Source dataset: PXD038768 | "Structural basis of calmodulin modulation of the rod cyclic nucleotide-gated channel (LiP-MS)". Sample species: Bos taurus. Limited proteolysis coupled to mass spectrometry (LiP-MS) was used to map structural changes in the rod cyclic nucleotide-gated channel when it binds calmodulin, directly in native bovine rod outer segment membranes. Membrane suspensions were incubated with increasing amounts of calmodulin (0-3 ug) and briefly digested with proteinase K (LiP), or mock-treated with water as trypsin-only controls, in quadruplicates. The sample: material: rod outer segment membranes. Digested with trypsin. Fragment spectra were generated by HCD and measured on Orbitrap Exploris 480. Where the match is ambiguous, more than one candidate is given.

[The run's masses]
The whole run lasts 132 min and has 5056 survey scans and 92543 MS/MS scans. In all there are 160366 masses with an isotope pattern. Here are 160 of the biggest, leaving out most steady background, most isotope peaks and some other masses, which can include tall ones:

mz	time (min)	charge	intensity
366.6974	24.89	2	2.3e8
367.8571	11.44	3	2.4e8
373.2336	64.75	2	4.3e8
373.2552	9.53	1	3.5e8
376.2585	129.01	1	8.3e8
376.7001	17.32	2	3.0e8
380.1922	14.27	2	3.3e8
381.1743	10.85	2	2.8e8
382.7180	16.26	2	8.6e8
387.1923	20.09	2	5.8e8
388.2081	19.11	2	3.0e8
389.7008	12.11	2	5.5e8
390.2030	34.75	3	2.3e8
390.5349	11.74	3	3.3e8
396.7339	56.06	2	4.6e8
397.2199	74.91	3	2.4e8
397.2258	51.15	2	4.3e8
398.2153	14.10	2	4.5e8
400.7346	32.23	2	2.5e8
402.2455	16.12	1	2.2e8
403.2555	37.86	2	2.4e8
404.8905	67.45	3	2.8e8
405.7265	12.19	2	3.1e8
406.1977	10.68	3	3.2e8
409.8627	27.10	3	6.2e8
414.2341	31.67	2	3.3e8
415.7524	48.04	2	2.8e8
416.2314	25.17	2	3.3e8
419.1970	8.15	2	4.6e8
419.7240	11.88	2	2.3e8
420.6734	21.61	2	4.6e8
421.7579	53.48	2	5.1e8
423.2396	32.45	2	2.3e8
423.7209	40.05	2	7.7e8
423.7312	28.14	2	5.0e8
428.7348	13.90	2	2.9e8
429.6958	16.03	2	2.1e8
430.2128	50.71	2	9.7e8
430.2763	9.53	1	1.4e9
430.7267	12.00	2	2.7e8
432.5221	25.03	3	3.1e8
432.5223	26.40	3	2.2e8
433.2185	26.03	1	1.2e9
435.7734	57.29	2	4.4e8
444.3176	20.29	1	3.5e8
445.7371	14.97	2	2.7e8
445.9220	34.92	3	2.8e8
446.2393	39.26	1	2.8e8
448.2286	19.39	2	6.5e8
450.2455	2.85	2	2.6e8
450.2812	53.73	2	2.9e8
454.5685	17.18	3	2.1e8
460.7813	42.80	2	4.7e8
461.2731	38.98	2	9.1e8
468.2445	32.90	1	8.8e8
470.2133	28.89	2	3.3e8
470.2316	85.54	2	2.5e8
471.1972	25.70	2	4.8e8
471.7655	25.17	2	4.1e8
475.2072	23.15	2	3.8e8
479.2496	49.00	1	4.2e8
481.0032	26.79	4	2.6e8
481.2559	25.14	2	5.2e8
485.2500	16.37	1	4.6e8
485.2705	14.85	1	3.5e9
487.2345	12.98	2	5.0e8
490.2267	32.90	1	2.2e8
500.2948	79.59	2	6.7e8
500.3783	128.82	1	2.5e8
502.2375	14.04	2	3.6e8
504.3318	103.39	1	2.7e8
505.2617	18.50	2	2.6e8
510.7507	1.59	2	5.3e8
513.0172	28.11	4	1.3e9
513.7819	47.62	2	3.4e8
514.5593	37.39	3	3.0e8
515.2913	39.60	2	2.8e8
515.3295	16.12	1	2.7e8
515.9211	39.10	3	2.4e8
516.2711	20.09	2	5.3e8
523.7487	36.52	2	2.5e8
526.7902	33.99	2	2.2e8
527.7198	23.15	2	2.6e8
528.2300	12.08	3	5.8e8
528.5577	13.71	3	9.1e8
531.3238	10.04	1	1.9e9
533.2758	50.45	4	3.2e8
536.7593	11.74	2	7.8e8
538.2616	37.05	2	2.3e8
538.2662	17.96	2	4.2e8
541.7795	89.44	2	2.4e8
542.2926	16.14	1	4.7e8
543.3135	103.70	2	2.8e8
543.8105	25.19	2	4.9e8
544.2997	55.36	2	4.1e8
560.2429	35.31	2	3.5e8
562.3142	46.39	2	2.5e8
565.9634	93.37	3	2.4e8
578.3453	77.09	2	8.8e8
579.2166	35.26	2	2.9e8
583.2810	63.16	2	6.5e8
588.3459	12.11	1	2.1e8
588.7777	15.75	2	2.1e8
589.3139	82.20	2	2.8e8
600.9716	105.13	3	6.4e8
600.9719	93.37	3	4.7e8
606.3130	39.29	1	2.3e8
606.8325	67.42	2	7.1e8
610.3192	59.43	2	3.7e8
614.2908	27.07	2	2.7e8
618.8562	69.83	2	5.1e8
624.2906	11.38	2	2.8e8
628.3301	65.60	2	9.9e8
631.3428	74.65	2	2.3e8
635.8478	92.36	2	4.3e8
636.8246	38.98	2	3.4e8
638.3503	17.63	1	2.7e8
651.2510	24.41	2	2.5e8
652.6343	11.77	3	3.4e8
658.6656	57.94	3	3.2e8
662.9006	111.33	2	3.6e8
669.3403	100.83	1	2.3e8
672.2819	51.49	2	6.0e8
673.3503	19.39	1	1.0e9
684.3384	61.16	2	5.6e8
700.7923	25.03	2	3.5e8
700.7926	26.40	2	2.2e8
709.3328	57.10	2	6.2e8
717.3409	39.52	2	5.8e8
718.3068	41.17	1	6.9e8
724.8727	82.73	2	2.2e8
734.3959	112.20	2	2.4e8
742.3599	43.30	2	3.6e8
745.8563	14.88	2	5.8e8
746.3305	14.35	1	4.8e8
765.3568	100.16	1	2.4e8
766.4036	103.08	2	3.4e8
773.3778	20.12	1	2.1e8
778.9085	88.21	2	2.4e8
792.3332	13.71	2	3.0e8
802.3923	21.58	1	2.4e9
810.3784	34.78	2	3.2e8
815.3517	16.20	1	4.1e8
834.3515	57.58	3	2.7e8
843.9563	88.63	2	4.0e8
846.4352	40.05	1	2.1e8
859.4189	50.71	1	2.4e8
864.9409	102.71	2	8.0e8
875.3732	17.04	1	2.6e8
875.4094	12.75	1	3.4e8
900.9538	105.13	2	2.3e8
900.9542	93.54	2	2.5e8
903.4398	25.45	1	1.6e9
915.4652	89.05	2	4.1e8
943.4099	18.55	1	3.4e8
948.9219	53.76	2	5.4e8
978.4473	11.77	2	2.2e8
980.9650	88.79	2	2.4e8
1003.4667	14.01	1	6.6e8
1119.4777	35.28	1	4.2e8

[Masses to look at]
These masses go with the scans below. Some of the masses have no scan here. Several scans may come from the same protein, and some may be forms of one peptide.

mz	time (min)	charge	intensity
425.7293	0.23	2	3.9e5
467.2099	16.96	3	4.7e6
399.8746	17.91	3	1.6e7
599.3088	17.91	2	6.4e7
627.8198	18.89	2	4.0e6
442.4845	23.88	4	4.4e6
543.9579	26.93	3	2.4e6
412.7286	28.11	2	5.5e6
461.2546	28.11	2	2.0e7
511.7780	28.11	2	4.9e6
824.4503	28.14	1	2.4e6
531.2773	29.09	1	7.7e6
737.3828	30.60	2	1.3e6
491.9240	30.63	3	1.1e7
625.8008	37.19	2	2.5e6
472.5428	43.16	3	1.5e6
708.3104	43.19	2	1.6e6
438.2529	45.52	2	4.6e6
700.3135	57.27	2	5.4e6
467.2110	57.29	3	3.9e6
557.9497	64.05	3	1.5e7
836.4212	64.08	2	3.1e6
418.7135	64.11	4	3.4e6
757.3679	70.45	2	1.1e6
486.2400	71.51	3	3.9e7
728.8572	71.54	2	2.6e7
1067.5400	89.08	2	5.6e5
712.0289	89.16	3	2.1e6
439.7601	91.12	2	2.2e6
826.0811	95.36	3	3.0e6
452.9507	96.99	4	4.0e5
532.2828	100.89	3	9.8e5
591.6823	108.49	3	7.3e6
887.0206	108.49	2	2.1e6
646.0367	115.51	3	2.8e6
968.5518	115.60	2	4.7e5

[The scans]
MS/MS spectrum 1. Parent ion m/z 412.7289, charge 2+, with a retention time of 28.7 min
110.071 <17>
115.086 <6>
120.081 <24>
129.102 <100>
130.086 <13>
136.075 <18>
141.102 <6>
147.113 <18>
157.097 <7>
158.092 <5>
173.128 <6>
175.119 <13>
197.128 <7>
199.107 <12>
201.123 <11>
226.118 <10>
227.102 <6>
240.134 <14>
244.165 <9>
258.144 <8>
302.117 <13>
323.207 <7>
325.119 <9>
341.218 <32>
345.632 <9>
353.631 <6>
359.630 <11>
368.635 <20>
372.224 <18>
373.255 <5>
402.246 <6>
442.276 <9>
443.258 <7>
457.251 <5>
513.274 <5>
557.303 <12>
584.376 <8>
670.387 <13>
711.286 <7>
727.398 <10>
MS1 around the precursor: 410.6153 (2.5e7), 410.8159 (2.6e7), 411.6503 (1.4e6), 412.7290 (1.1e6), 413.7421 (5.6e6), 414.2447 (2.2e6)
Match: PEEKPPK
Match confidence: 0.99
Could also be: none in contention
Protein: Rod outer segment membrane protein 1 (ROM1, P52205)
Fragment assignments: 129.10 y1-H2O | 130.09 y1-NH3 | 147.11 y1 | 199.11 a2 | 227.10 b2 | 244.17 y2 | 323.21 y3-H2O | 341.22 y3 | 727.40 y6

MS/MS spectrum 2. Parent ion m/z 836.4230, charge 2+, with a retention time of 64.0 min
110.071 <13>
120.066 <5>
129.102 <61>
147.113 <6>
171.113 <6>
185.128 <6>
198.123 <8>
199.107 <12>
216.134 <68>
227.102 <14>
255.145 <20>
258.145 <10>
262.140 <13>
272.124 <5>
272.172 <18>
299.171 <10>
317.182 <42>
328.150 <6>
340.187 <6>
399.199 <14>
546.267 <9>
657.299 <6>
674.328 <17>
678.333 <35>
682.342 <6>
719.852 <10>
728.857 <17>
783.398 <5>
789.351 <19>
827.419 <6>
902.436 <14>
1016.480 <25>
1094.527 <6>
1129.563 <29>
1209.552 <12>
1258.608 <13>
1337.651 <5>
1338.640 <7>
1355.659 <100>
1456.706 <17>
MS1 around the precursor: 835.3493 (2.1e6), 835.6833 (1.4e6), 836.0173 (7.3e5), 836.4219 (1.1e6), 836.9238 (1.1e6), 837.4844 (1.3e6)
Match: SKTPELNLDQFHDK
Match confidence: 0.99
Could also be: none in contention
Protein: Calnexin (CANX, A7Z066)
Fragment assignments: 110.07 Imm-H | 129.10 y1-H2O | 147.11 y1 | 198.12 b2-H2O | 199.11 b2-NH3 | 216.13 b2 | 227.10 int PE | 262.14 y2 | 299.17 b3-H2O | 317.18 b3 | 328.15 int TPE | 340.19 int PEL | 399.20 y3 | 546.27 y4 | 657.30 y5-NH3 | 674.33 y5 | 678.33 y11++ | 682.34 int PELNLD | 719.85 y12-H2O++ | 728.86 y12++ | 789.35 y6 | 827.42 precursor-H2O++ | 902.44 y7 | 1016.48 y8 | 1129.56 y9 | 1258.61 y10 | 1337.65 y11-H2O | 1338.64 y11-NH3 | 1355.66 y11 | 1456.71 y12

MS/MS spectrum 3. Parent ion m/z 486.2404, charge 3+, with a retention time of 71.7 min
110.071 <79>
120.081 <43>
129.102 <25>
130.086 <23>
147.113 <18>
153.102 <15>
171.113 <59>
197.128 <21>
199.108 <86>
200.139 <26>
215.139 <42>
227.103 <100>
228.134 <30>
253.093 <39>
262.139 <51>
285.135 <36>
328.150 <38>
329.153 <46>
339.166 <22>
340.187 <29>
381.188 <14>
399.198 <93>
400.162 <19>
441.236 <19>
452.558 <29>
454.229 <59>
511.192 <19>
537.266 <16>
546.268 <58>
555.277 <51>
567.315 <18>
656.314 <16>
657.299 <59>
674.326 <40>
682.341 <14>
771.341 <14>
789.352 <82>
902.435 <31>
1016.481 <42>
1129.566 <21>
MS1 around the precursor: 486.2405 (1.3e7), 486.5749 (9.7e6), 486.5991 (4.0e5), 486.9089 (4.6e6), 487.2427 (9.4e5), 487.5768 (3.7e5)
Compared with scan 2, the neutral mass is about 215.13 Da lighter. Shared peaks include scan 2's y2, y3, y4, y5, y6, y7, y8 and y9.
Match: TPELNLDQFHDK
Match confidence: 0.99
Could also be: none in contention
Protein: Calnexin (CANX, A7Z066)
Fragment assignments: 110.07 Imm-H | 120.08 Imm-F | 129.10 y1-H2O | 130.09 y1-NH3 | 147.11 y1 | 171.11 a2 | 199.11 b2 | 200.14 int LN-CO | 227.10 int PE | 228.13 int LN | 253.09 int HD | 262.14 y2 | 285.14 int FH | 328.15 b3 | 329.15 y5-NH3++ | 340.19 int PEL | 381.19 y3-H2O | 399.20 y3 | 400.16 int FHD | 441.24 b4 | 452.56 y11+++ | 454.23 int PELN | 537.27 b5-H2O | 546.27 y4 | 555.28 b5 | 567.32 int PELNL | 656.31 y5-H2O | 657.30 y5-NH3 | 674.33 y5 | 682.34 int PELNLD | 771.34 y6-H2O | 789.35 y6 | 902.44 y7 | 1016.48 y8 | 1129.57 y9

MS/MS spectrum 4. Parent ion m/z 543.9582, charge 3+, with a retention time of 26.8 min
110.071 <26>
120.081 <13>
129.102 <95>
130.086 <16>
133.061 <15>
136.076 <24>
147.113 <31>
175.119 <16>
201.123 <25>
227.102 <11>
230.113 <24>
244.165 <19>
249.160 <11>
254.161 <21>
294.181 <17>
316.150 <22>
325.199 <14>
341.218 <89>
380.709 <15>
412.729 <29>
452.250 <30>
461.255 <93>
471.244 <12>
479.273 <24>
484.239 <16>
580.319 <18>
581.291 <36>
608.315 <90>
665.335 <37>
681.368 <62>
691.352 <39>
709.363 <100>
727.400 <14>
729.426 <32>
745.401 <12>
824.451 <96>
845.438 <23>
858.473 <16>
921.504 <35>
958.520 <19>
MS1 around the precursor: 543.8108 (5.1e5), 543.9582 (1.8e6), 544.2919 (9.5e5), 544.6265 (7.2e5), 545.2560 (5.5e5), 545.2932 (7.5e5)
Compared with scan 1, this peptide measures about 805.41 Da heavier. The peaks in common include scan 1's y1, y2, y3 and y6.
Match: RPAPGETPPEEKPPK
Match confidence: 0.99
Could also be: none in contention
Protein: Rod outer segment membrane protein 1 (ROM1, P52205)
Fragment assignments: 129.10 y1-H2O | 130.09 y1-NH3 | 147.11 y1 | 227.10 int PE | 244.17 y2 | 254.16 b2 | 325.20 b3 | 341.22 y3 | 412.73 y7++ | 452.25 y8-H2O++ | 461.26 y8++ | 479.27 b5 | 484.24 int PEEK | 580.32 a6 | 581.29 int PPEEK | 608.32 b6 | 681.37 a7 | 691.35 b7-H2O | 709.36 b7 | 727.40 y6 | 824.45 y7 | 921.50 y8

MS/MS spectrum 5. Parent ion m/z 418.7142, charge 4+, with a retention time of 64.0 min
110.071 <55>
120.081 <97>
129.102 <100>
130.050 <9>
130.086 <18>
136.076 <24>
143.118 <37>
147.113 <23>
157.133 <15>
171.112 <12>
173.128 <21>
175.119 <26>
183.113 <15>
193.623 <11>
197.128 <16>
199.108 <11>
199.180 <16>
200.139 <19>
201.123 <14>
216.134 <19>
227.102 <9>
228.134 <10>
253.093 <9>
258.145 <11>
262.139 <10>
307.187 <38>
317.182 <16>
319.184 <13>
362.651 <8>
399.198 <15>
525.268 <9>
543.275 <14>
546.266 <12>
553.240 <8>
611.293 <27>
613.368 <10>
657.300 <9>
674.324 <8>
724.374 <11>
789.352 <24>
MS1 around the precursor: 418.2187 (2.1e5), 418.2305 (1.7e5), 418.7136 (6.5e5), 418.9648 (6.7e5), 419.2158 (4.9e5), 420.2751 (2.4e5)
Same neutral mass as scan 2, in a different charge state and at about the same time. The peaks in common include that scan's b2, b3, y1, y2, y3, y4, y5 and y6.
Match: SKTPELNLDQFHDK
Match confidence: 0.99
Could also be: none in contention
Protein: Calnexin (CANX, A7Z066)
Fragment assignments: 110.07 Imm-H | 120.08 Imm-F | 129.10 y1-H2O | 130.09 y1-NH3 | 147.11 y1 | 199.11 b2-NH3 | 200.14 int LN-CO | 216.13 b2 | 227.10 int PE | 228.13 int LN | 253.09 int HD | 262.14 y2 | 317.18 b3 | 399.20 y3 | 525.27 b5-H2O | 543.28 b5 | 546.27 y4 | 657.30 y5-NH3 | 674.32 y5 | 789.35 y6

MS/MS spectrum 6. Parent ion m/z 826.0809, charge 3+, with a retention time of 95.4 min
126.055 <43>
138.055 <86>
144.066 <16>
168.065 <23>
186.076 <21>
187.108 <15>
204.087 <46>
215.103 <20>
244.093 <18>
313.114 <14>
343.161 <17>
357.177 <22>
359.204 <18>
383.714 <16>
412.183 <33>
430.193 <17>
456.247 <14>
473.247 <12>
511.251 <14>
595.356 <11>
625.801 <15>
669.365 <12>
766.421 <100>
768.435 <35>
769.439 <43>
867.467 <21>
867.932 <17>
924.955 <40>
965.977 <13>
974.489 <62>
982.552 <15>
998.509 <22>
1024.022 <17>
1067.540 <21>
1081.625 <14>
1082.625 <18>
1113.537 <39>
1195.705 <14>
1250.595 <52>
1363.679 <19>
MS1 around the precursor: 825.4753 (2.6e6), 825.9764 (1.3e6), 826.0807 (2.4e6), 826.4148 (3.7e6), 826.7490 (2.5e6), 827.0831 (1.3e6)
Match: VDQSVVNSGNLLHDMTPPVNPSR
Match confidence: 0.99
Could also be: none in contention
Protein: Calnexin (CANX, A7Z066)
Fragment assignments: 187.11 a2 | 215.10 b2 | 244.09 int DQ | 343.16 b3 | 359.20 y3 | 383.71 y7++ | 412.18 b4-H2O | 430.19 b4 | 473.25 y4 | 511.25 b5-H2O | 625.80 y11++ | 669.37 y6 | 766.42 y7 | 867.47 y8 | 867.93 y16++ | 924.96 y17++ | 965.98 y18-NH3++ | 974.49 y18++ | 998.51 y9 | 1024.02 y19++ | 1067.54 y20++ | 1250.60 y11

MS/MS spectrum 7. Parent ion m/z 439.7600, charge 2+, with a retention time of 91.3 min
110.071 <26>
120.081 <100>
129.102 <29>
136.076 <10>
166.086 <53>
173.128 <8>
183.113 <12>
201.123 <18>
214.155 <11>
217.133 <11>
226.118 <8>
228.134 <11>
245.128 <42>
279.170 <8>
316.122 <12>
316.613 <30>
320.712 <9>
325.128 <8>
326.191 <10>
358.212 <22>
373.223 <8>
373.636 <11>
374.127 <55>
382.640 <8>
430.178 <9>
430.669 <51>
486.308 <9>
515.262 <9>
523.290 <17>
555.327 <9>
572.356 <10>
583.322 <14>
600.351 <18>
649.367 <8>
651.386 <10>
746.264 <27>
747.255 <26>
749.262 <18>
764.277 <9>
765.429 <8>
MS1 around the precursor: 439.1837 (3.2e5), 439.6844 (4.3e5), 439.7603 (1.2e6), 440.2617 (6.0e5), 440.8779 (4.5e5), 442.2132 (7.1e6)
Match: LNKPFIF
Match confidence: 0.98
Could also be: none in contention
Protein: Calnexin (CANX, A7Z066)
Fragment assignments: 120.08 Imm-F | 166.09 y1 | 228.13 b2 | 279.17 y2 | 358.21 int PFI | 373.22 int KPF | 486.31 int KPFI | 523.29 y4 | 572.36 a5 | 583.32 b5-NH3 | 600.35 b5 | 651.39 y5 | 765.43 y6

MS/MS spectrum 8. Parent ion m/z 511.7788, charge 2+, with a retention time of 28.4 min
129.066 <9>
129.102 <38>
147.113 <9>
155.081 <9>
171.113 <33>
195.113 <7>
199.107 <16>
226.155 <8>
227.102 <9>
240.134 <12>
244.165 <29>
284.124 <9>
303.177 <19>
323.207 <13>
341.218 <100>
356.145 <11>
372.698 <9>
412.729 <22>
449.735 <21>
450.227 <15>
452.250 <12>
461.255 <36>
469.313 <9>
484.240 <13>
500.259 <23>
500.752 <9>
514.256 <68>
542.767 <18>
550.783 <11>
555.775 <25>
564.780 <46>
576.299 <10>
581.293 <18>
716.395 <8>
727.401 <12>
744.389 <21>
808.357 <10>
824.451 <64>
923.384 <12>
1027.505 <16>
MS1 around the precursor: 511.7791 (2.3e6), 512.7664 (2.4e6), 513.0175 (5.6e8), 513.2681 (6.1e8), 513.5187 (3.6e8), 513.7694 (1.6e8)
Compared with scan 1, the neutral mass is about 198.10 Da heavier. The two peak together, so the shorter may have broken off the longer in the ion source. The peaks in common include scan 1's y1, y2, y3 and y6.
Match: TPPEEKPPK
Match confidence: 0.99
Could also be: none in contention
Protein: Rod outer segment membrane protein 1 (ROM1, P52205)
Fragment assignments: 129.10 y1-H2O | 147.11 y1 | 171.11 a2 | 195.11 int PP | 199.11 b2 | 226.16 y2-H2O | 227.10 int PE | 244.17 y2 | 323.21 y3-H2O | 341.22 y3 | 356.15 int PEE | 412.73 y7++ | 452.25 y8-H2O++ | 461.26 y8++ | 469.31 y4 | 484.24 int PEEK | 581.29 int PPEEK | 727.40 y6 | 824.45 y7

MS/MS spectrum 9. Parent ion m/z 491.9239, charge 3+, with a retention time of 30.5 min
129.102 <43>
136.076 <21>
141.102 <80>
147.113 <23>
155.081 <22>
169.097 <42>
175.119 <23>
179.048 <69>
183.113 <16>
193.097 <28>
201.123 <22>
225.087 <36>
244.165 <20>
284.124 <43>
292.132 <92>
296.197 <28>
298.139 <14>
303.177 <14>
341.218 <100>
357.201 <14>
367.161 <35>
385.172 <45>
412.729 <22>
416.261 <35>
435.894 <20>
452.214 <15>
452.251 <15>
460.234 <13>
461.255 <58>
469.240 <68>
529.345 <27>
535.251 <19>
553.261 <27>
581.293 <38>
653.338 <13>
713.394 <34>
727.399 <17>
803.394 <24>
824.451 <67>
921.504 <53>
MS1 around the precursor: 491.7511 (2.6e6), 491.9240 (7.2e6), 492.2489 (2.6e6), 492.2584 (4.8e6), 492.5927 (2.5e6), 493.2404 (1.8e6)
Compared with scan 4, the neutral mass is about 156.10 Da lighter. Shared peaks include that scan's y1, y2, y3, y6, y7, y7++, y8 and y8++. Shifted by that mass: scan 4's b3 to 169.10 (b2 here), b6 to 452.21 (b5 here), b7 to 553.26 (b6 here).
Match: PAPGETPPEEKPPK
Match confidence: 0.99
Could also be: none in contention
Protein: Rod outer segment membrane protein 1 (ROM1, P52205)
Fragment assignments: 129.10 y1-H2O | 141.10 a2 | 147.11 y1 | 155.08 int PG | 169.10 b2 | 244.17 y2 | 284.12 int PGE | 341.22 y3 | 385.17 int PGET | 412.73 y7++ | 435.89 y12+++ | 452.21 b5 | 452.25 y8-H2O++ | 461.26 y8++ | 535.25 b6-H2O | 553.26 b6 | 581.29 int PPEEK | 653.34 y12++ | 727.40 y6 | 824.45 y7 | 921.50 y8

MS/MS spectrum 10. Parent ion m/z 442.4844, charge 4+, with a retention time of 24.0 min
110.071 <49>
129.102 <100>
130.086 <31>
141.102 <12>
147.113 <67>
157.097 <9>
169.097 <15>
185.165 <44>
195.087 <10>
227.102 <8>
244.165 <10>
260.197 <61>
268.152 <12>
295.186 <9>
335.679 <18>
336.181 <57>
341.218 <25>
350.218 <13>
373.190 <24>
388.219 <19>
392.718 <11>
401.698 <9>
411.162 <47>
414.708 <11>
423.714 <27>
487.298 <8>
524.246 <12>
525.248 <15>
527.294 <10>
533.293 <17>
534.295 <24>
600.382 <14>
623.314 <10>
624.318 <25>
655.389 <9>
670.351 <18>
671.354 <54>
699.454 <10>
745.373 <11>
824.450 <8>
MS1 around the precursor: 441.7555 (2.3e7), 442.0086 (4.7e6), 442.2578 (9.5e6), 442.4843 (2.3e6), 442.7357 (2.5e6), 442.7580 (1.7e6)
Compared with scan 4, the neutral mass is about 137.06 Da heavier. Shared peaks include scan 4's y1, y2, y3 and y7. Moved by the same mass: that scan's b6 to 745.37 (b7 here).
Match: HRPAPGETPPEEKPPK
Match confidence: 0.90
Could also be: none in contention
Protein: Rod outer segment membrane protein 1 (ROM1, P52205)
Fragment assignments: 110.07 Imm-H | 129.10 y1-H2O | 130.09 y1-NH3 | 147.11 y1 | 244.17 y2 | 341.22 y3 | 373.19 b7++ | 414.71 b8-H2O++ | 423.71 b8++ | 745.37 b7 | 824.45 y7

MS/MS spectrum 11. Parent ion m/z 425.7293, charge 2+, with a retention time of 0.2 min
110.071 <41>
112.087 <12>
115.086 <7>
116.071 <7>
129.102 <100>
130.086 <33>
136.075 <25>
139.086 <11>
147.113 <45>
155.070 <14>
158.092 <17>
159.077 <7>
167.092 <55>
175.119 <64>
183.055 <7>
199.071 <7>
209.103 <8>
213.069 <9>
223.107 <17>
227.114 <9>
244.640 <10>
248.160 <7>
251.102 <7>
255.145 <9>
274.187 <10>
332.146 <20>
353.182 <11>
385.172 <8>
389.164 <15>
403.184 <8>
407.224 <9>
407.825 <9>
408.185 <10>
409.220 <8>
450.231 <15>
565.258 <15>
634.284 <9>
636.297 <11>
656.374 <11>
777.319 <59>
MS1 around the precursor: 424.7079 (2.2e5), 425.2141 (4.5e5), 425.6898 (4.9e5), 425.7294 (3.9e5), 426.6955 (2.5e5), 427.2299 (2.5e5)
Match: [+57.0215]-HHAISTK
Match confidence: 0.60
Could also be: H[+57.0215]HAISTK (0.25)
Protein: Calnexin (CANX, A7Z066)
Fragment assignments, assuming the first: 110.07 Imm-H | 129.10 y1-H2O | 130.09 y1-NH3 | 147.11 y1 | 167.09 a1 | 248.16 y2 | 332.15 b2 | 385.17 b3-H2O | 403.18 b3 | 409.22 int HAIS | 656.37 y6

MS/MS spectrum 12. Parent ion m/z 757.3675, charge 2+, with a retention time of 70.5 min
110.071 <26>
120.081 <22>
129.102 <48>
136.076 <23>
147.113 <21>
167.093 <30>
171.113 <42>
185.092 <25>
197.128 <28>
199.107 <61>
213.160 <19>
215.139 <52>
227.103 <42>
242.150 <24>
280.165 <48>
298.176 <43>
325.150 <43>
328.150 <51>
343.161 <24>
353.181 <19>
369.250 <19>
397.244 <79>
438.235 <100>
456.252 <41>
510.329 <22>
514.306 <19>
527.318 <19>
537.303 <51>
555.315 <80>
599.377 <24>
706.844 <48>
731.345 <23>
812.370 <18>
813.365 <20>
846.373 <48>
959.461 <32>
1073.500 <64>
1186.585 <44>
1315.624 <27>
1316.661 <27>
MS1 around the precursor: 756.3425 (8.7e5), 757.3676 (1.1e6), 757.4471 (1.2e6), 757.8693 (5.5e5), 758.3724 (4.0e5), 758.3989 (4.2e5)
Compared with scan 3, this peptide measures about 57.02 Da heavier. Shared peaks include scan 3's b2, b3 and y1. Moved by the same mass: scan 3's y5 to 731.35, y6 to 846.37, y7 to 959.46, y8 to 1073.50, y9 to 1186.59.
Match: TPELNLDQFH[+57.0215]DK
Match confidence: 0.60
Could also be: TPELNLDQFHD[+57.0215]K (0.10)
Protein: Calnexin (CANX, A7Z066), if the peptide is right
Fragment assignments, assuming the first: 110.07 Imm-H | 120.08 Imm-F | 129.10 y1-H2O | 147.11 y1 | 171.11 a2 | 199.11 b2 | 328.15 b3 | 343.16 int NLD | 706.84 y11++ | 731.35 y5 | 846.37 y6 | 959.46 y7 | 1073.50 y8 | 1186.59 y9 | 1315.62 y10

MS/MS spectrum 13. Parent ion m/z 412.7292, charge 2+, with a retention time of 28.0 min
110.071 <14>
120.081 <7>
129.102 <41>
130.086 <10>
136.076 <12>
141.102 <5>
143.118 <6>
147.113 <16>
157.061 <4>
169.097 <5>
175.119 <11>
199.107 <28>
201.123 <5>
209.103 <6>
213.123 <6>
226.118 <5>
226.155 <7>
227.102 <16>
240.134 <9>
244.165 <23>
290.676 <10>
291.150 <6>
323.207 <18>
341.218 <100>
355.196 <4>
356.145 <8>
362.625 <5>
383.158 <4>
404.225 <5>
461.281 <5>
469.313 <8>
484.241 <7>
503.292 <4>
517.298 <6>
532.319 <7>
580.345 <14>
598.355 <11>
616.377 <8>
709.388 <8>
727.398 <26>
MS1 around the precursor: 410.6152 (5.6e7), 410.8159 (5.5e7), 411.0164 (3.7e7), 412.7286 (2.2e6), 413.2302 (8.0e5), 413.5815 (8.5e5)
The same precursor as scan 1. Shared peaks include scan 1's b2, y1, y2, y3 and y6.
Match: PEEKPPK
Match confidence: 0.99
Could also be: none in contention
Protein: Rod outer segment membrane protein 1 (ROM1, P52205)
Fragment assignments: 129.10 y1-H2O | 130.09 y1-NH3 | 147.11 y1 | 199.11 a2 | 226.16 y2-H2O | 227.10 b2 | 244.17 y2 | 290.68 y5-H2O++ | 291.15 b5++ | 323.21 y3-H2O | 341.22 y3 | 355.20 y6-H2O++ | 356.15 b3 | 469.31 y4 | 484.24 b4 | 580.35 y5-H2O | 598.36 y5 | 709.39 y6-H2O | 727.40 y6

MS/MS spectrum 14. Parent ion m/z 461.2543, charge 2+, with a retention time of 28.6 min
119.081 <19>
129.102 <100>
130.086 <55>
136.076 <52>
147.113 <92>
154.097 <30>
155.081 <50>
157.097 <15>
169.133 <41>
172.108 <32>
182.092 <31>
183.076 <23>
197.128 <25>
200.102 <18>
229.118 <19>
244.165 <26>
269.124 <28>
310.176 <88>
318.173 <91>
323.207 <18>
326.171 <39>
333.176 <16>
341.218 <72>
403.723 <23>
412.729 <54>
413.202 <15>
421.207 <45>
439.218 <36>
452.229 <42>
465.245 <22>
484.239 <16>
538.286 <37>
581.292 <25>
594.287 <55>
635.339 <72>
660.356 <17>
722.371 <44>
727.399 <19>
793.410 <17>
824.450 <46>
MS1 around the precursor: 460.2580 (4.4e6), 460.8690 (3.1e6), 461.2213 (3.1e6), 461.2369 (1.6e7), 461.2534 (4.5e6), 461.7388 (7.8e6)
Relative to scan 13, this peptide measures about 97.05 Da heavier. The two peak together, so the shorter may have broken off the longer in the ion source. The peaks in common include scan 13's y1, y2, y3 and y6. Shifted by that mass: that scan's b4 to 581.29 (b5 here).
Match: PPEEKPPK
Match confidence: 0.99
Could also be: none in contention
Protein: Rod outer segment membrane protein 1 (ROM1, P52205)
Fragment assignments: 129.10 y1-H2O | 130.09 y1-NH3 | 147.11 y1 | 244.17 y2 | 323.21 y3-H2O | 341.22 y3 | 403.72 y7-H2O++ | 412.73 y7++ | 484.24 int PEEK | 581.29 b5 | 727.40 y6 | 824.45 y7

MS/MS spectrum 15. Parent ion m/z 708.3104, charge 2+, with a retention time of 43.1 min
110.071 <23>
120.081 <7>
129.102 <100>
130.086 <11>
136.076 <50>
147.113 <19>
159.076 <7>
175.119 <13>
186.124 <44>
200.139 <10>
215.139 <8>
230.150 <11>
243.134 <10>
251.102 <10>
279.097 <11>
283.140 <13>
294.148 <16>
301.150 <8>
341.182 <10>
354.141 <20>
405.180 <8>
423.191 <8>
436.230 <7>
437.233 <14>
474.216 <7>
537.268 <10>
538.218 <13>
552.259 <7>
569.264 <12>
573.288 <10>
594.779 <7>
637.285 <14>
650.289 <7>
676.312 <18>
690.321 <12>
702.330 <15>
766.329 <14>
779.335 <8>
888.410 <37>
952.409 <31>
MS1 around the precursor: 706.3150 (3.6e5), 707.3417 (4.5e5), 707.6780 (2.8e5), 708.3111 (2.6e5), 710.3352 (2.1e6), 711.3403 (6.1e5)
Match: YDGKWEVDEM[+15.9949]K
Match confidence: 0.99
Could also be: none in contention
Protein: Calnexin (CANX, A7Z066)
Fragment assignments: 129.10 y1-H2O | 130.09 y1-NH3 | 136.08 Imm-Y | 147.11 y1 | 230.15 y2-CH4SO | 251.10 a2 | 279.10 b2 | 294.15 y2 | 301.15 int DGK | 405.18 y3-H2O | 423.19 y3 | 474.22 y4-CH4SO | 537.27 y9-CH4SO++ | 538.22 y4 | 569.26 y9++ | 573.29 y5-CH4SO | 637.29 y5 | 650.29 b5 | 676.31 precursor-CH4SO++ | 702.33 y6-CH4SO | 766.33 y6 | 779.34 b6 | 888.41 y7-CH4SO | 952.41 y7

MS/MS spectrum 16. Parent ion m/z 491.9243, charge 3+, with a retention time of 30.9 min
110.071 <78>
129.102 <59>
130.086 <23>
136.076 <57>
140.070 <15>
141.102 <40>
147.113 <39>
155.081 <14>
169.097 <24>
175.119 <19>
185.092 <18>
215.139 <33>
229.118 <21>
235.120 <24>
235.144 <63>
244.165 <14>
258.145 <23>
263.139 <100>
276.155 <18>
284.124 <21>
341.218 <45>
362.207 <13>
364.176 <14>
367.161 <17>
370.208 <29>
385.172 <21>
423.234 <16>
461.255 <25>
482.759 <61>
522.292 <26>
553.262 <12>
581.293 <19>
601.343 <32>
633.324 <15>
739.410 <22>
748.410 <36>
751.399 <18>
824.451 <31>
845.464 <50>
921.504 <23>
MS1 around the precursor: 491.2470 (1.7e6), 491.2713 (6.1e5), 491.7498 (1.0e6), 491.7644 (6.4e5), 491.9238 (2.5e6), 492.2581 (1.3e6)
The same precursor as scan 9 and at about the same time. The peaks in common include scan 9's b2, b6, y1, y2, y3, y7, y8 and y8++.
Match: PAPGETPPEEKPPK
Match confidence: 0.90
Could also be: none in contention
Protein: Rod outer segment membrane protein 1 (ROM1, P52205)
Fragment assignments: 129.10 y1-H2O | 130.09 y1-NH3 | 141.10 a2 | 147.11 y1 | 169.10 b2 | 244.17 y2 | 284.12 int PGE | 341.22 y3 | 385.17 int PGET | 461.26 y8++ | 553.26 b6 | 581.29 int PPEEK | 824.45 y7 | 921.50 y8

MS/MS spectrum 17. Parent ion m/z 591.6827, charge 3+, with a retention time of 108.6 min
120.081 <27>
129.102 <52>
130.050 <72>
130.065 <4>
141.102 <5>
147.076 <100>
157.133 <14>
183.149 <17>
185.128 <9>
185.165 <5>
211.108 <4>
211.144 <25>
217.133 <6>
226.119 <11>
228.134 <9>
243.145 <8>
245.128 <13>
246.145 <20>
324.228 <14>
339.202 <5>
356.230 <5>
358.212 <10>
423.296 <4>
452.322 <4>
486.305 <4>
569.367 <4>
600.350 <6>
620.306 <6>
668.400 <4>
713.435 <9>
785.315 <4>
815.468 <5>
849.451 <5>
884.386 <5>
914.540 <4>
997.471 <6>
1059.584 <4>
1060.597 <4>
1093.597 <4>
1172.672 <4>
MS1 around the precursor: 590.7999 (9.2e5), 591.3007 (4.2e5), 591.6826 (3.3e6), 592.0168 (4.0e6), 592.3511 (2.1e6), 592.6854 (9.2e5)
Against scan 7, the neutral mass is about 894.52 Da heavier. Recurring here: scan 7's b2 and b5. Shifted by that mass: scan 7's y1 to 1060.60 (y9 here).
Match: LNKPFIFDTKPLIVQ
Match confidence: 0.99
Could also be: none in contention
Protein: Calnexin (CANX, A7Z066)
Fragment assignments: 120.08 Imm-F | 130.05 y1-NH3 | 147.08 y1 | 183.15 int PL-CO | 211.11 b2-NH3 | 211.14 int PL | 217.13 int PF-CO | 228.13 b2 | 243.15 int NK | 245.13 int PF | 246.15 y2 | 324.23 int PLI | 339.20 b3-NH3 | 356.23 b3 | 358.21 int PFI | 423.30 int PLIV | 452.32 int KPLI | 486.31 int KPFI | 569.37 y5 | 600.35 b5 | 620.31 int PFIFD | 713.44 b6 | 1060.60 y9

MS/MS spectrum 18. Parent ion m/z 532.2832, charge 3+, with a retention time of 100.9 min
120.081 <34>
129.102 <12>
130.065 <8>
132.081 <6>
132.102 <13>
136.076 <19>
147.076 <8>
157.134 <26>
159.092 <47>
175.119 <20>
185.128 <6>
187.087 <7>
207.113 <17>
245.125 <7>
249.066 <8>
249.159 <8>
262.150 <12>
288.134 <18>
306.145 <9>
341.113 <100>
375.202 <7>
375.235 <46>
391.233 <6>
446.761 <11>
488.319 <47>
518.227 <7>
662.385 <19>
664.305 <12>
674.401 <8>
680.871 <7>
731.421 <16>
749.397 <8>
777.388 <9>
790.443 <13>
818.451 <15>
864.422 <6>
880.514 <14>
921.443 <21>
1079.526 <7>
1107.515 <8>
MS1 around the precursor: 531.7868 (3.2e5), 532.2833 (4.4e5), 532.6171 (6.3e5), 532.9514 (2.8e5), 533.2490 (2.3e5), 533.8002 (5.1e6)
Match: SFDRGTLSGWILSR
Match confidence: 0.99
Could also be: none in contention
Protein: Calnexin (CANX, A7Z066)
Fragment assignments: 120.08 Imm-F | 159.09 Imm-W | 175.12 y1 | 207.11 a2 | 245.13 y2-NH3 | 262.15 y2 | 375.24 y3 | 488.32 y4 | 664.31 b6 | 674.40 y5 | 680.87 y12++ | 731.42 y6 | 749.40 a7 | 777.39 b7 | 818.45 y7 | 864.42 b8 | 921.44 b9 | 1079.53 a10 | 1107.52 b10

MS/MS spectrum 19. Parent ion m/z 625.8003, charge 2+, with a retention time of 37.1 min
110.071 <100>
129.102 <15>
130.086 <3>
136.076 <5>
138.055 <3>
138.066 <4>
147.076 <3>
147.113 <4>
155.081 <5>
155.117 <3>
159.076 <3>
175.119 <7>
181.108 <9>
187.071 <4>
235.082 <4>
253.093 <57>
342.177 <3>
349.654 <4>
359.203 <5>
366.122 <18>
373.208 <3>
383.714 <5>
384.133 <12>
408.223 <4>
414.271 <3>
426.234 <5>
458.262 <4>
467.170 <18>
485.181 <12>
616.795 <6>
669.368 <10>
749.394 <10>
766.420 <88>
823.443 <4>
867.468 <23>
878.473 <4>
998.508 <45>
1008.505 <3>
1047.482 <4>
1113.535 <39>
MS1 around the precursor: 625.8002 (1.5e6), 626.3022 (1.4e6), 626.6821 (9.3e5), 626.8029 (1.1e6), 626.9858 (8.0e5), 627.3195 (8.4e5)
Against scan 6, this peptide measures about 1225.63 Da lighter. Shared peaks include scan 6's y3, y6, y7, y7++, y8 and y9.
Match: HDMTPPVNPSR
Match confidence: 0.99
Could also be: none in contention
Protein: Calnexin (CANX, A7Z066)
Fragment assignments: 110.07 Imm-H | 175.12 y1 | 235.08 b2-H2O | 253.09 b2 | 342.18 y3-NH3 | 359.20 y3 | 366.12 b3-H2O | 383.71 y7++ | 384.13 b3 | 408.22 int PPVN | 467.17 b4-H2O | 485.18 b4 | 616.80 precursor-H2O++ | 669.37 y6 | 749.39 y7-NH3 | 766.42 y7 | 867.47 y8 | 998.51 y9 | 1113.54 y10

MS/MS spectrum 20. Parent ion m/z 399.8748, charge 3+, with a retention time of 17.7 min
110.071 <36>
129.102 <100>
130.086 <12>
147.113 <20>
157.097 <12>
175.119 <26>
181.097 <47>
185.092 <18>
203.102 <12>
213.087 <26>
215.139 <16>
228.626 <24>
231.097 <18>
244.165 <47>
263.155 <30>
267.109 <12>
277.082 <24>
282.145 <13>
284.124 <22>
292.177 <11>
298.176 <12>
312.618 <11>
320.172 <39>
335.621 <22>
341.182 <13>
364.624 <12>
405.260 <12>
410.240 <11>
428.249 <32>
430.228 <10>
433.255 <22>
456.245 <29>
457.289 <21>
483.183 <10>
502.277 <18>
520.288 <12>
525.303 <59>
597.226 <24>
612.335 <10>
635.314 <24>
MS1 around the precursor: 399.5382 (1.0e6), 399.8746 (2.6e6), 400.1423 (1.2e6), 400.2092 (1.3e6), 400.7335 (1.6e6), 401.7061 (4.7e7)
Match: SKPDASSPPSPK
Match confidence: 0.99
Could also be: none in contention
Protein: Calnexin (CANX, A7Z066)
Fragment assignments: 129.10 y1-H2O | 130.09 y1-NH3 | 147.11 y1 | 157.10 b3++ | 244.17 y2 | 263.16 y5++ | 282.15 int SPP | 284.12 int PDA | 341.18 y7-H2O++ | 410.24 y4-H2O | 428.25 y4 | 525.30 y5 | 612.34 y6

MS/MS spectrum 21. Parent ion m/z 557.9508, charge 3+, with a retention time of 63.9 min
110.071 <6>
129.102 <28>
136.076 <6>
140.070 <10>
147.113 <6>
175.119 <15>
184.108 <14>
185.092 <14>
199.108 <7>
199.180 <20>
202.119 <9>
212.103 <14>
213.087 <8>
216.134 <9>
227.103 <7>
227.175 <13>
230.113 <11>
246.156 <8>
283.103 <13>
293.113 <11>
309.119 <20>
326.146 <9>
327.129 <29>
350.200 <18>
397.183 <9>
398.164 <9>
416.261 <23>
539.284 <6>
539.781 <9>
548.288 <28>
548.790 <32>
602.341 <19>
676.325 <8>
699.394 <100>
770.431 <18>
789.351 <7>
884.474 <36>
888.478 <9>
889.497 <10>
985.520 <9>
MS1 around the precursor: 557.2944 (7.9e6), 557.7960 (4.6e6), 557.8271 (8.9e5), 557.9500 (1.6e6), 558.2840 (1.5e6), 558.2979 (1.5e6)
Same neutral mass as scan 2, in a different charge state and at about the same time. Recurring here: that scan's b2, y1 and y6.
Match: SKTPELNLDQFHDK
Match confidence: 0.60
Could also be: none in contention
Protein: Calnexin (CANX, A7Z066), if the peptide is right
Fragment assignments: 110.07 Imm-H | 129.10 y1-H2O | 147.11 y1 | 199.11 b2-NH3 | 216.13 b2 | 789.35 y6

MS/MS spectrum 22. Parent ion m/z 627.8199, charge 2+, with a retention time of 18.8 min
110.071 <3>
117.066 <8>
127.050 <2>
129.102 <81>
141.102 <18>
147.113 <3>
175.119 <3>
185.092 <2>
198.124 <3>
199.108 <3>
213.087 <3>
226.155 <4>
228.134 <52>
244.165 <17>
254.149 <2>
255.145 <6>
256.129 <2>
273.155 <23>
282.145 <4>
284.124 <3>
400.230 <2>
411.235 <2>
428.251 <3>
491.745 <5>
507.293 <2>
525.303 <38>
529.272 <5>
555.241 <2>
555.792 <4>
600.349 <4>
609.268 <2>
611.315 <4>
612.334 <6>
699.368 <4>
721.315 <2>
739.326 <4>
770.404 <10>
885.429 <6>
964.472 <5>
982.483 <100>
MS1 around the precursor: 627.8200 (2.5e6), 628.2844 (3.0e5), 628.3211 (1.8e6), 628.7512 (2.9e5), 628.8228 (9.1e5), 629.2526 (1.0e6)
Against scan 20, the neutral mass is about 57.02 Da heavier. Recurring here: that scan's y1, y2, y4, y5 and y6.
Match: [+57.0215]-SKPDASSPPSPK
Match confidence: 0.85
Could also be: none in contention
Protein: Calnexin (CANX, A7Z066)
Fragment assignments: 117.07 a1 | 129.10 y1-H2O | 147.11 y1 | 185.09 int SP | 213.09 int PD | 226.16 y2-H2O | 244.17 y2 | 255.15 b2-H2O | 256.13 b2-NH3 | 273.16 b2 | 282.15 int SPP | 284.12 int PDA | 428.25 y4 | 491.75 y10++ | 507.29 y5-H2O | 525.30 y5 | 555.24 int PDASSP | 555.79 y11++ | 612.33 y6 | 699.37 y7 | 770.40 y8 | 885.43 y9 | 964.47 y10-H2O | 982.48 y10

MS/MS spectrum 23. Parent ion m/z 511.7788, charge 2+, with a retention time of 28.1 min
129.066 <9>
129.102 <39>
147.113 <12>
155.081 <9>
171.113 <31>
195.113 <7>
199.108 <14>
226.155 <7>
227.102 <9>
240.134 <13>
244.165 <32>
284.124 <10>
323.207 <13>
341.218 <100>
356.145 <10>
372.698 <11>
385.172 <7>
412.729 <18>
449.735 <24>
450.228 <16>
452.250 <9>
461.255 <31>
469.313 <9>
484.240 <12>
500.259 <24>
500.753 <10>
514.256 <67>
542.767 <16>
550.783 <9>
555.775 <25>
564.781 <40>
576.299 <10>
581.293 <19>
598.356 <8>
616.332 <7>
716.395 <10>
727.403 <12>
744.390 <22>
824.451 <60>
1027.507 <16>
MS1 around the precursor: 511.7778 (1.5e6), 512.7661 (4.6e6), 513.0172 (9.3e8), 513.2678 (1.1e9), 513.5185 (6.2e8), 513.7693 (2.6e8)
The same precursor as scan 8 and at about the same time. Shared peaks include scan 8's y1, y2, y3, y4, y6, y7, y7++ and y8++.
Match: TPPEEKPPK
Match confidence: 0.99
Could also be: none in contention
Protein: Rod outer segment membrane protein 1 (ROM1, P52205)
Fragment assignments: 129.10 y1-H2O | 147.11 y1 | 171.11 a2 | 195.11 int PP | 199.11 b2 | 226.16 y2-H2O | 227.10 int PE | 244.17 y2 | 323.21 y3-H2O | 341.22 y3 | 356.15 int PEE | 412.73 y7++ | 452.25 y8-H2O++ | 461.26 y8++ | 469.31 y4 | 484.24 int PEEK | 581.29 int PPEEK | 598.36 y5 | 727.40 y6 | 824.45 y7

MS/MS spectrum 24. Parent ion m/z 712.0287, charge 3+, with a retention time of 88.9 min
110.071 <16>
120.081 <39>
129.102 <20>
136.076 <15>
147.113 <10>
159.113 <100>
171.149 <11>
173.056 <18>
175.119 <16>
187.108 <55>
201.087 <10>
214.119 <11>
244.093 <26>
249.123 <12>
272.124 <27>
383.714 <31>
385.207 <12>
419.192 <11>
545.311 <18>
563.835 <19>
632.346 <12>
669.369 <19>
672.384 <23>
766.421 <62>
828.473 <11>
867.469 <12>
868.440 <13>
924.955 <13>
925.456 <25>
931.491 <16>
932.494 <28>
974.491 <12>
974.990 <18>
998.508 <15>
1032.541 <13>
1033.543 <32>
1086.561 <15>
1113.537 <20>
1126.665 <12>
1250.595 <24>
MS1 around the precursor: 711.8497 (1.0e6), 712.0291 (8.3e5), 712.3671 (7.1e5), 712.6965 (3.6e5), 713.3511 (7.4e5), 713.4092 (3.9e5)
Relative to scan 6, this peptide measures about 342.16 Da lighter. Recurring here: scan 6's y6, y7, y7++, y8, y9, y11, y17++ and y18++.
Match: SVVNSGNLLHDMTPPVNPSR
Match confidence: 0.90
Could also be: none in contention
Protein: Calnexin (CANX, A7Z066)
Fragment assignments: 110.07 Imm-H | 159.11 a2 | 175.12 y1 | 187.11 b2 | 214.12 int VN | 383.71 y7++ | 669.37 y6 | 766.42 y7 | 867.47 y8 | 924.96 y17++ | 925.46 y17++ isotope | 974.49 y18++ | 974.99 y18++ isotope | 998.51 y9 | 1113.54 y10 | 1250.60 y11

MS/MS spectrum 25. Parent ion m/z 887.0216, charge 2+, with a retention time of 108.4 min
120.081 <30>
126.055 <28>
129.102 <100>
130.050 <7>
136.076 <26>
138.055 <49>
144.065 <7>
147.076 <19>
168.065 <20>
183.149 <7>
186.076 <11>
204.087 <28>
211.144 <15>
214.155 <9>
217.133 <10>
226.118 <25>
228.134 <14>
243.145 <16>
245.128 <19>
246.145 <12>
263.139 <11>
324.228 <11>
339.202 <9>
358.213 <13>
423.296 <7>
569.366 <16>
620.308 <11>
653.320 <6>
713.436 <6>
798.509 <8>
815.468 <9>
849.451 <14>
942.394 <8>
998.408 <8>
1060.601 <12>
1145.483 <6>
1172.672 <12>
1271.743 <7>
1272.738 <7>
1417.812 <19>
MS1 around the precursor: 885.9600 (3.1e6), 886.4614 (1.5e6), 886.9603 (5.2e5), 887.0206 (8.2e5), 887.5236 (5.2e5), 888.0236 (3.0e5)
The same neutral mass as scan 17, in a different charge state and at about the same time. The peaks in common include that scan's b2, b6, y1, y2, y5 and y9.
Match: LNKPFIFDTKPLIVQ
Match confidence: 0.99
Could also be: none in contention
Protein: Calnexin (CANX, A7Z066)
Fragment assignments: 120.08 Imm-F | 130.05 y1-NH3 | 147.08 y1 | 228.13 b2 | 246.15 y2 | 324.23 int PLI | 339.20 b3-NH3 | 358.21 int PFI | 423.30 int PLIV | 569.37 y5 | 620.31 int PFIFD | 713.44 b6 | 798.51 y7 | 1060.60 y9 | 1417.81 y12

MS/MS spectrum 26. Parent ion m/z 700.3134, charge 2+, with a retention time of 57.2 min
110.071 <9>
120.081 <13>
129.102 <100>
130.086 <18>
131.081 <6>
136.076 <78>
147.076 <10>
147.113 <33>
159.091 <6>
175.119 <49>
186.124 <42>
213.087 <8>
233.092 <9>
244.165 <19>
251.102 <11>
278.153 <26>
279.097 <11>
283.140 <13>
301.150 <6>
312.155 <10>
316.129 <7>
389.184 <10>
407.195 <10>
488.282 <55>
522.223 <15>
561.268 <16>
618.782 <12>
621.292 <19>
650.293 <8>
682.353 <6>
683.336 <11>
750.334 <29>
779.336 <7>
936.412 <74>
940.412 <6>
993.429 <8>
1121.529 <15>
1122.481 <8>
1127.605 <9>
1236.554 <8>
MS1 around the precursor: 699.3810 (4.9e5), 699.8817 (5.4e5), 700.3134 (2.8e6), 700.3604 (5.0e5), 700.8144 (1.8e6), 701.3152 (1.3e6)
Compared with scan 15, the neutral mass is about 15.99 Da lighter. Shared peaks include that scan's b2, b5, b6 and y1. Moved by the same mass: that scan's y2 to 278.15, y3 to 407.20, y4 to 522.22, y5 to 621.29, y6 to 750.33.
Match: YDGKWEVDEMK
Match confidence: 0.99
Could also be: none in contention
Protein: Calnexin (CANX, A7Z066)
Fragment assignments: 129.10 y1-H2O | 130.09 y1-NH3 | 136.08 Imm-Y | 147.11 y1 | 159.09 Imm-W | 186.12 int GK | 251.10 a2 | 278.15 y2 | 279.10 b2 | 301.15 int DGK | 316.13 int WE | 389.18 y3-H2O | 407.20 y3 | 522.22 y4 | 561.27 y9++ | 618.78 y10++ | 621.29 y5 | 650.29 b5 | 750.33 y6 | 779.34 b6 | 936.41 y7 | 993.43 b8 | 1121.53 y9 | 1122.48 b9 | 1236.55 y10

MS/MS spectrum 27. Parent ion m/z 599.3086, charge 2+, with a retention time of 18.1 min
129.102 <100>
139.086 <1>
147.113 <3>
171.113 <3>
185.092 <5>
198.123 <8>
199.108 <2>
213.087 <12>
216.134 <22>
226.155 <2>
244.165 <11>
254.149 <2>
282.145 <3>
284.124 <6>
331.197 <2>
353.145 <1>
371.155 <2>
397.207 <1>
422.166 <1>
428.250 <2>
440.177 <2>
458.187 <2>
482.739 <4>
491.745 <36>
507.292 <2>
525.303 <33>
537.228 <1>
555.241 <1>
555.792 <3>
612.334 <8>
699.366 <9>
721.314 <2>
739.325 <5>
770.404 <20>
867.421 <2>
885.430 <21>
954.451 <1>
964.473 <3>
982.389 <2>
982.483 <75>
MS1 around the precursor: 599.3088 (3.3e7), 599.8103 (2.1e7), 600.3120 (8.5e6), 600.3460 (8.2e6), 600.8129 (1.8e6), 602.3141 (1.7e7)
The same neutral mass as scan 20, at another charge and at about the same time. The peaks in common include scan 20's y1, y2, y4, y5 and y6.
Match: SKPDASSPPSPK
Match confidence: 0.99
Could also be: none in contention
Protein: Calnexin (CANX, A7Z066)
Fragment assignments: 129.10 y1-H2O | 147.11 y1 | 185.09 int SP | 198.12 b2-H2O | 199.11 b2-NH3 | 213.09 int PD | 216.13 b2 | 226.16 y2-H2O | 244.17 y2 | 282.15 int SPP | 284.12 int PDA | 331.20 y3 | 371.16 int PDAS | 428.25 y4 | 458.19 int PDASS | 482.74 y10-H2O++ | 491.75 y10++ | 507.29 y5-H2O | 525.30 y5 | 555.24 int PDASSP | 555.79 y11++ | 612.33 y6 | 699.37 y7 | 770.40 y8 | 867.42 b9 | 885.43 y9 | 954.45 b10 | 964.47 y10-H2O | 982.48 y10

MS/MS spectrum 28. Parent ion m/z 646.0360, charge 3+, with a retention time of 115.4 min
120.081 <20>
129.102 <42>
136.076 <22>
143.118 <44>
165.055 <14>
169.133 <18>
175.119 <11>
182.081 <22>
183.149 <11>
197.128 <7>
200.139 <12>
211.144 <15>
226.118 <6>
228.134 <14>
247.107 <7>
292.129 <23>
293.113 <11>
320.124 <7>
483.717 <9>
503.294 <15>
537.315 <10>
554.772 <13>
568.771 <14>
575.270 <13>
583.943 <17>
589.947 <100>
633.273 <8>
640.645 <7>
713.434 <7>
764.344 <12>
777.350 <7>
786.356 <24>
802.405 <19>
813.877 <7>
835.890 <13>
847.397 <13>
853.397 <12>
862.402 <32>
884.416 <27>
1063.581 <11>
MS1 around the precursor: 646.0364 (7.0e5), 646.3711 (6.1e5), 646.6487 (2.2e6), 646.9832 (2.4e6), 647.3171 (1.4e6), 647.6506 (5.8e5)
Match: LNKPFIFDTKPLIVQY
Match confidence: 0.60
Could also be: none in contention
Protein: Calnexin (CANX, A7Z066), if the peptide is right
Fragment assignments: 120.08 Imm-F | 136.08 Imm-Y | 182.08 y1 | 200.14 a2 | 228.13 b2 | 292.13 y2-H2O | 293.11 y2-NH3 | 713.43 b6

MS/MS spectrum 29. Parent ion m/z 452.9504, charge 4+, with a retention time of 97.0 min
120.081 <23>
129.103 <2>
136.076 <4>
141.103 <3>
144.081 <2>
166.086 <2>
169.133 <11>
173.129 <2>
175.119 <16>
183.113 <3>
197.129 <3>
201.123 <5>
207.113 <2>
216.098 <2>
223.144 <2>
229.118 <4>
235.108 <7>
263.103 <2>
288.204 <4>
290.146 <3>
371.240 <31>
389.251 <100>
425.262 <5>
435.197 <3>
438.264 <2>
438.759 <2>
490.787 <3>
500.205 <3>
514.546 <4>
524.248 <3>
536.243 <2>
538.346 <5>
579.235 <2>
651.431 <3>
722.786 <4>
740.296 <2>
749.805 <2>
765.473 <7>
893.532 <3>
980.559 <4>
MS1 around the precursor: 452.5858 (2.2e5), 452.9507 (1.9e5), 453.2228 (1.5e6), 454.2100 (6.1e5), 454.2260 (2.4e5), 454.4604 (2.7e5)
Match: APVPTGEVYFADSFDR with a calcium ion in place of two protons (+37.947 Da) (unlocalised)
Match confidence: 0.40
Could also be: none in contention
Protein: Calnexin (CANX, A7Z066), if the peptide is right
Fragment assignments: 120.08 Imm-F | 136.08 Imm-Y | 141.10 a2 | 175.12 y1 | 290.15 y2 | 524.25 y4 | 579.24 y9++ | 722.79 y12++

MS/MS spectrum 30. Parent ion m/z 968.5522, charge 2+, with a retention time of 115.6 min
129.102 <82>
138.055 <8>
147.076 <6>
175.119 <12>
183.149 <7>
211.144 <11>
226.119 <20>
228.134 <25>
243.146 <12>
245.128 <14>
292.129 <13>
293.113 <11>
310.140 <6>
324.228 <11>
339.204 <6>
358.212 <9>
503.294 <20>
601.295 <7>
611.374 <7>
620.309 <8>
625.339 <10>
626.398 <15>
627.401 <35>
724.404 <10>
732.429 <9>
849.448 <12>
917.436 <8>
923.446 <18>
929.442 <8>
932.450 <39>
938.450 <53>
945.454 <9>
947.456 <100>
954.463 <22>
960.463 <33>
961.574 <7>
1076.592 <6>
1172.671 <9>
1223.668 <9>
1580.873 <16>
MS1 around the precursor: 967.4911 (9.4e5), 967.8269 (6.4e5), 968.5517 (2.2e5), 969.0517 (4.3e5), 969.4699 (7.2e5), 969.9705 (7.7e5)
Compared with scan 25, this peptide measures about 163.06 Da heavier. Recurring here: that scan's b2. Moved by the same mass: that scan's y1 to 310.14 (y2 here), y5 to 732.43 (y6 here), y7 to 961.57 (y8 here), y9 to 1223.67 (y10 here), y12 to 1580.87 (y13 here).
Match: LNKPFIFDTKPLIVQY
Match confidence: 0.90
Could also be: none in contention
Protein: Calnexin (CANX, A7Z066)
Fragment assignments: 228.13 b2 | 292.13 y2-H2O | 293.11 y2-NH3 | 310.14 y2 | 339.20 b3-NH3 | 732.43 y6 | 961.57 y8 | 1223.67 y10 | 1580.87 y13

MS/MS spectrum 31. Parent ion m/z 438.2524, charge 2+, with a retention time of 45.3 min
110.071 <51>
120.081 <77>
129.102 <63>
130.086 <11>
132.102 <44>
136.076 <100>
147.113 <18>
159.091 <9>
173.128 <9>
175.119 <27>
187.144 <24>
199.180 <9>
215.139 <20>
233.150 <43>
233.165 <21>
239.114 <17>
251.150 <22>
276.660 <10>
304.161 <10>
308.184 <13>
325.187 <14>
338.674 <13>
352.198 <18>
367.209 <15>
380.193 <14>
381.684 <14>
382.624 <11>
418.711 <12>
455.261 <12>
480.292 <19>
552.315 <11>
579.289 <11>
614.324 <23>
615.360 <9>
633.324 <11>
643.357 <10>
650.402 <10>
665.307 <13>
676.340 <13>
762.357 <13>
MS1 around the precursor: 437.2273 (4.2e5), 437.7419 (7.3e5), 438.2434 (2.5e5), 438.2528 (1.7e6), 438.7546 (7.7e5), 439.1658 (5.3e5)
Match: KTHLYTL
Match confidence: 0.95
Could also be: none in contention
Protein: Calnexin (CANX, A7Z066)
Fragment assignments: 110.07 Imm-H | 132.10 y1 | 136.08 Imm-Y | 215.14 y2-H2O | 233.15 y2 | 352.20 int THL | 367.21 b3 | 480.29 b4 | 615.36 a5 | 643.36 b5

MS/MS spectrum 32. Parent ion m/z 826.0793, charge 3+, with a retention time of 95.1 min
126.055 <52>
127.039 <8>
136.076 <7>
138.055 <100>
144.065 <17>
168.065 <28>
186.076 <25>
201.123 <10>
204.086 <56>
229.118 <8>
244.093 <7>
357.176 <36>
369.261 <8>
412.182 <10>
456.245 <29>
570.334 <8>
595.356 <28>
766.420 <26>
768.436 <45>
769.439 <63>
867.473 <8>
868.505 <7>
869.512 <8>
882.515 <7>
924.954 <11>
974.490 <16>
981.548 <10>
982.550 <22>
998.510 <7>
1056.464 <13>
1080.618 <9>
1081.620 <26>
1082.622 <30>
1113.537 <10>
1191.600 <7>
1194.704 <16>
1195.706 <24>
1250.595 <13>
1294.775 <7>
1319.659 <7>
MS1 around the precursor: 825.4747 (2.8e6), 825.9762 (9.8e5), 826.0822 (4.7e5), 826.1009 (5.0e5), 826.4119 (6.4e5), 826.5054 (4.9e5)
Same precursor as scan 6 and at about the same time. The peaks in common include scan 6's y7, y8, y9, y11, y17++ and y18++.
Match: VDQSVVNSGNLLHDMTPPVNPSR
Match confidence: 0.90
Could also be: none in contention
Protein: Calnexin (CANX, A7Z066)
Fragment assignments: 412.18 b4-H2O | 766.42 y7 | 867.47 y8 | 924.95 y17++ | 974.49 y18++ | 998.51 y9 | 1250.60 y11

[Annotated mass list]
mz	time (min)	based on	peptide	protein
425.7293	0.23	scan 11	[+57.0215]-HHAISTK (site uncertain)	CANX
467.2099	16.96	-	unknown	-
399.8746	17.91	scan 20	SKPDASSPPSPK	CANX
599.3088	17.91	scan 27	SKPDASSPPSPK	CANX
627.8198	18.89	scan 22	[+57.0215]-SKPDASSPPSPK	CANX
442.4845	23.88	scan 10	HRPAPGETPPEEKPPK	ROM1
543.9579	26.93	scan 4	RPAPGETPPEEKPPK	ROM1
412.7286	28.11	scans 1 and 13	PEEKPPK	ROM1
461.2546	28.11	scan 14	PPEEKPPK	ROM1
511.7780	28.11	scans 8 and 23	TPPEEKPPK	ROM1
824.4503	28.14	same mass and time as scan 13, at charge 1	PEEKPPK	ROM1
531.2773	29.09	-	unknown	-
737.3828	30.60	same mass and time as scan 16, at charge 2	PAPGETPPEEKPPK	ROM1
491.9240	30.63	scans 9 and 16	PAPGETPPEEKPPK	ROM1
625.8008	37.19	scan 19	HDMTPPVNPSR	CANX
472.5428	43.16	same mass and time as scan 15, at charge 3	YDGKWEVDEM[+15.9949]K	CANX
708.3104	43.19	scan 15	YDGKWEVDEM[+15.9949]K	CANX
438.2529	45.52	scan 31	KTHLYTL	CANX
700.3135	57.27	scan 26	YDGKWEVDEMK	CANX
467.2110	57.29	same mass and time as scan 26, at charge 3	YDGKWEVDEMK	CANX
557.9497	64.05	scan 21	SKTPELNLDQFHDK (uncertain)	CANX, if the peptide is right
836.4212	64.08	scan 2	SKTPELNLDQFHDK	CANX
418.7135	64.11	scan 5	SKTPELNLDQFHDK	CANX
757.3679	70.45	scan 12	TPELNLDQFH[+57.0215]DK (uncertain)	CANX, if the peptide is right
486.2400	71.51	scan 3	TPELNLDQFHDK	CANX
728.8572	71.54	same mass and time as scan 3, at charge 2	TPELNLDQFHDK	CANX
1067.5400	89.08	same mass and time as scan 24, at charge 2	SVVNSGNLLHDMTPPVNPSR	CANX
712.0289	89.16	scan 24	SVVNSGNLLHDMTPPVNPSR	CANX
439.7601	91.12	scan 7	LNKPFIF	CANX
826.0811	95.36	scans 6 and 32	VDQSVVNSGNLLHDMTPPVNPSR	CANX
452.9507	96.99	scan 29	APVPTGEVYFADSFDR plus a calcium ion in place of two protons (+37.947 Da), site not determined (only a guess)	CANX, if the peptide is right
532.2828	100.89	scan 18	SFDRGTLSGWILSR	CANX
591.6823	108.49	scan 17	LNKPFIFDTKPLIVQ	CANX
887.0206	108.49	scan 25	LNKPFIFDTKPLIVQ	CANX
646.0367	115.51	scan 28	LNKPFIFDTKPLIVQY (uncertain)	CANX, if the peptide is right
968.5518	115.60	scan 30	LNKPFIFDTKPLIVQY	CANX

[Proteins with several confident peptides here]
- Scans 1, 4, 8, 9, 10, 13, 14, 16 and 23: 6 peptides of Rod outer segment membrane protein 1 (ROM1, P52205). These scans cover residues 330-345 of its 351 residues.
- Scans 2, 3, 5, 6, 7, 11, 15, 17, 18, 19, 20, 22, 24, 25, 26, 27, 30, 31 and 32: 13 peptides of Calnexin (CANX, A7Z066). These scans cover residues 47-58, 75-88, 101-111, 129-151, 170-183, 235-241 and 253-275 of its 593 residues. Scans 12, 21, 28 and 29 may belong here too.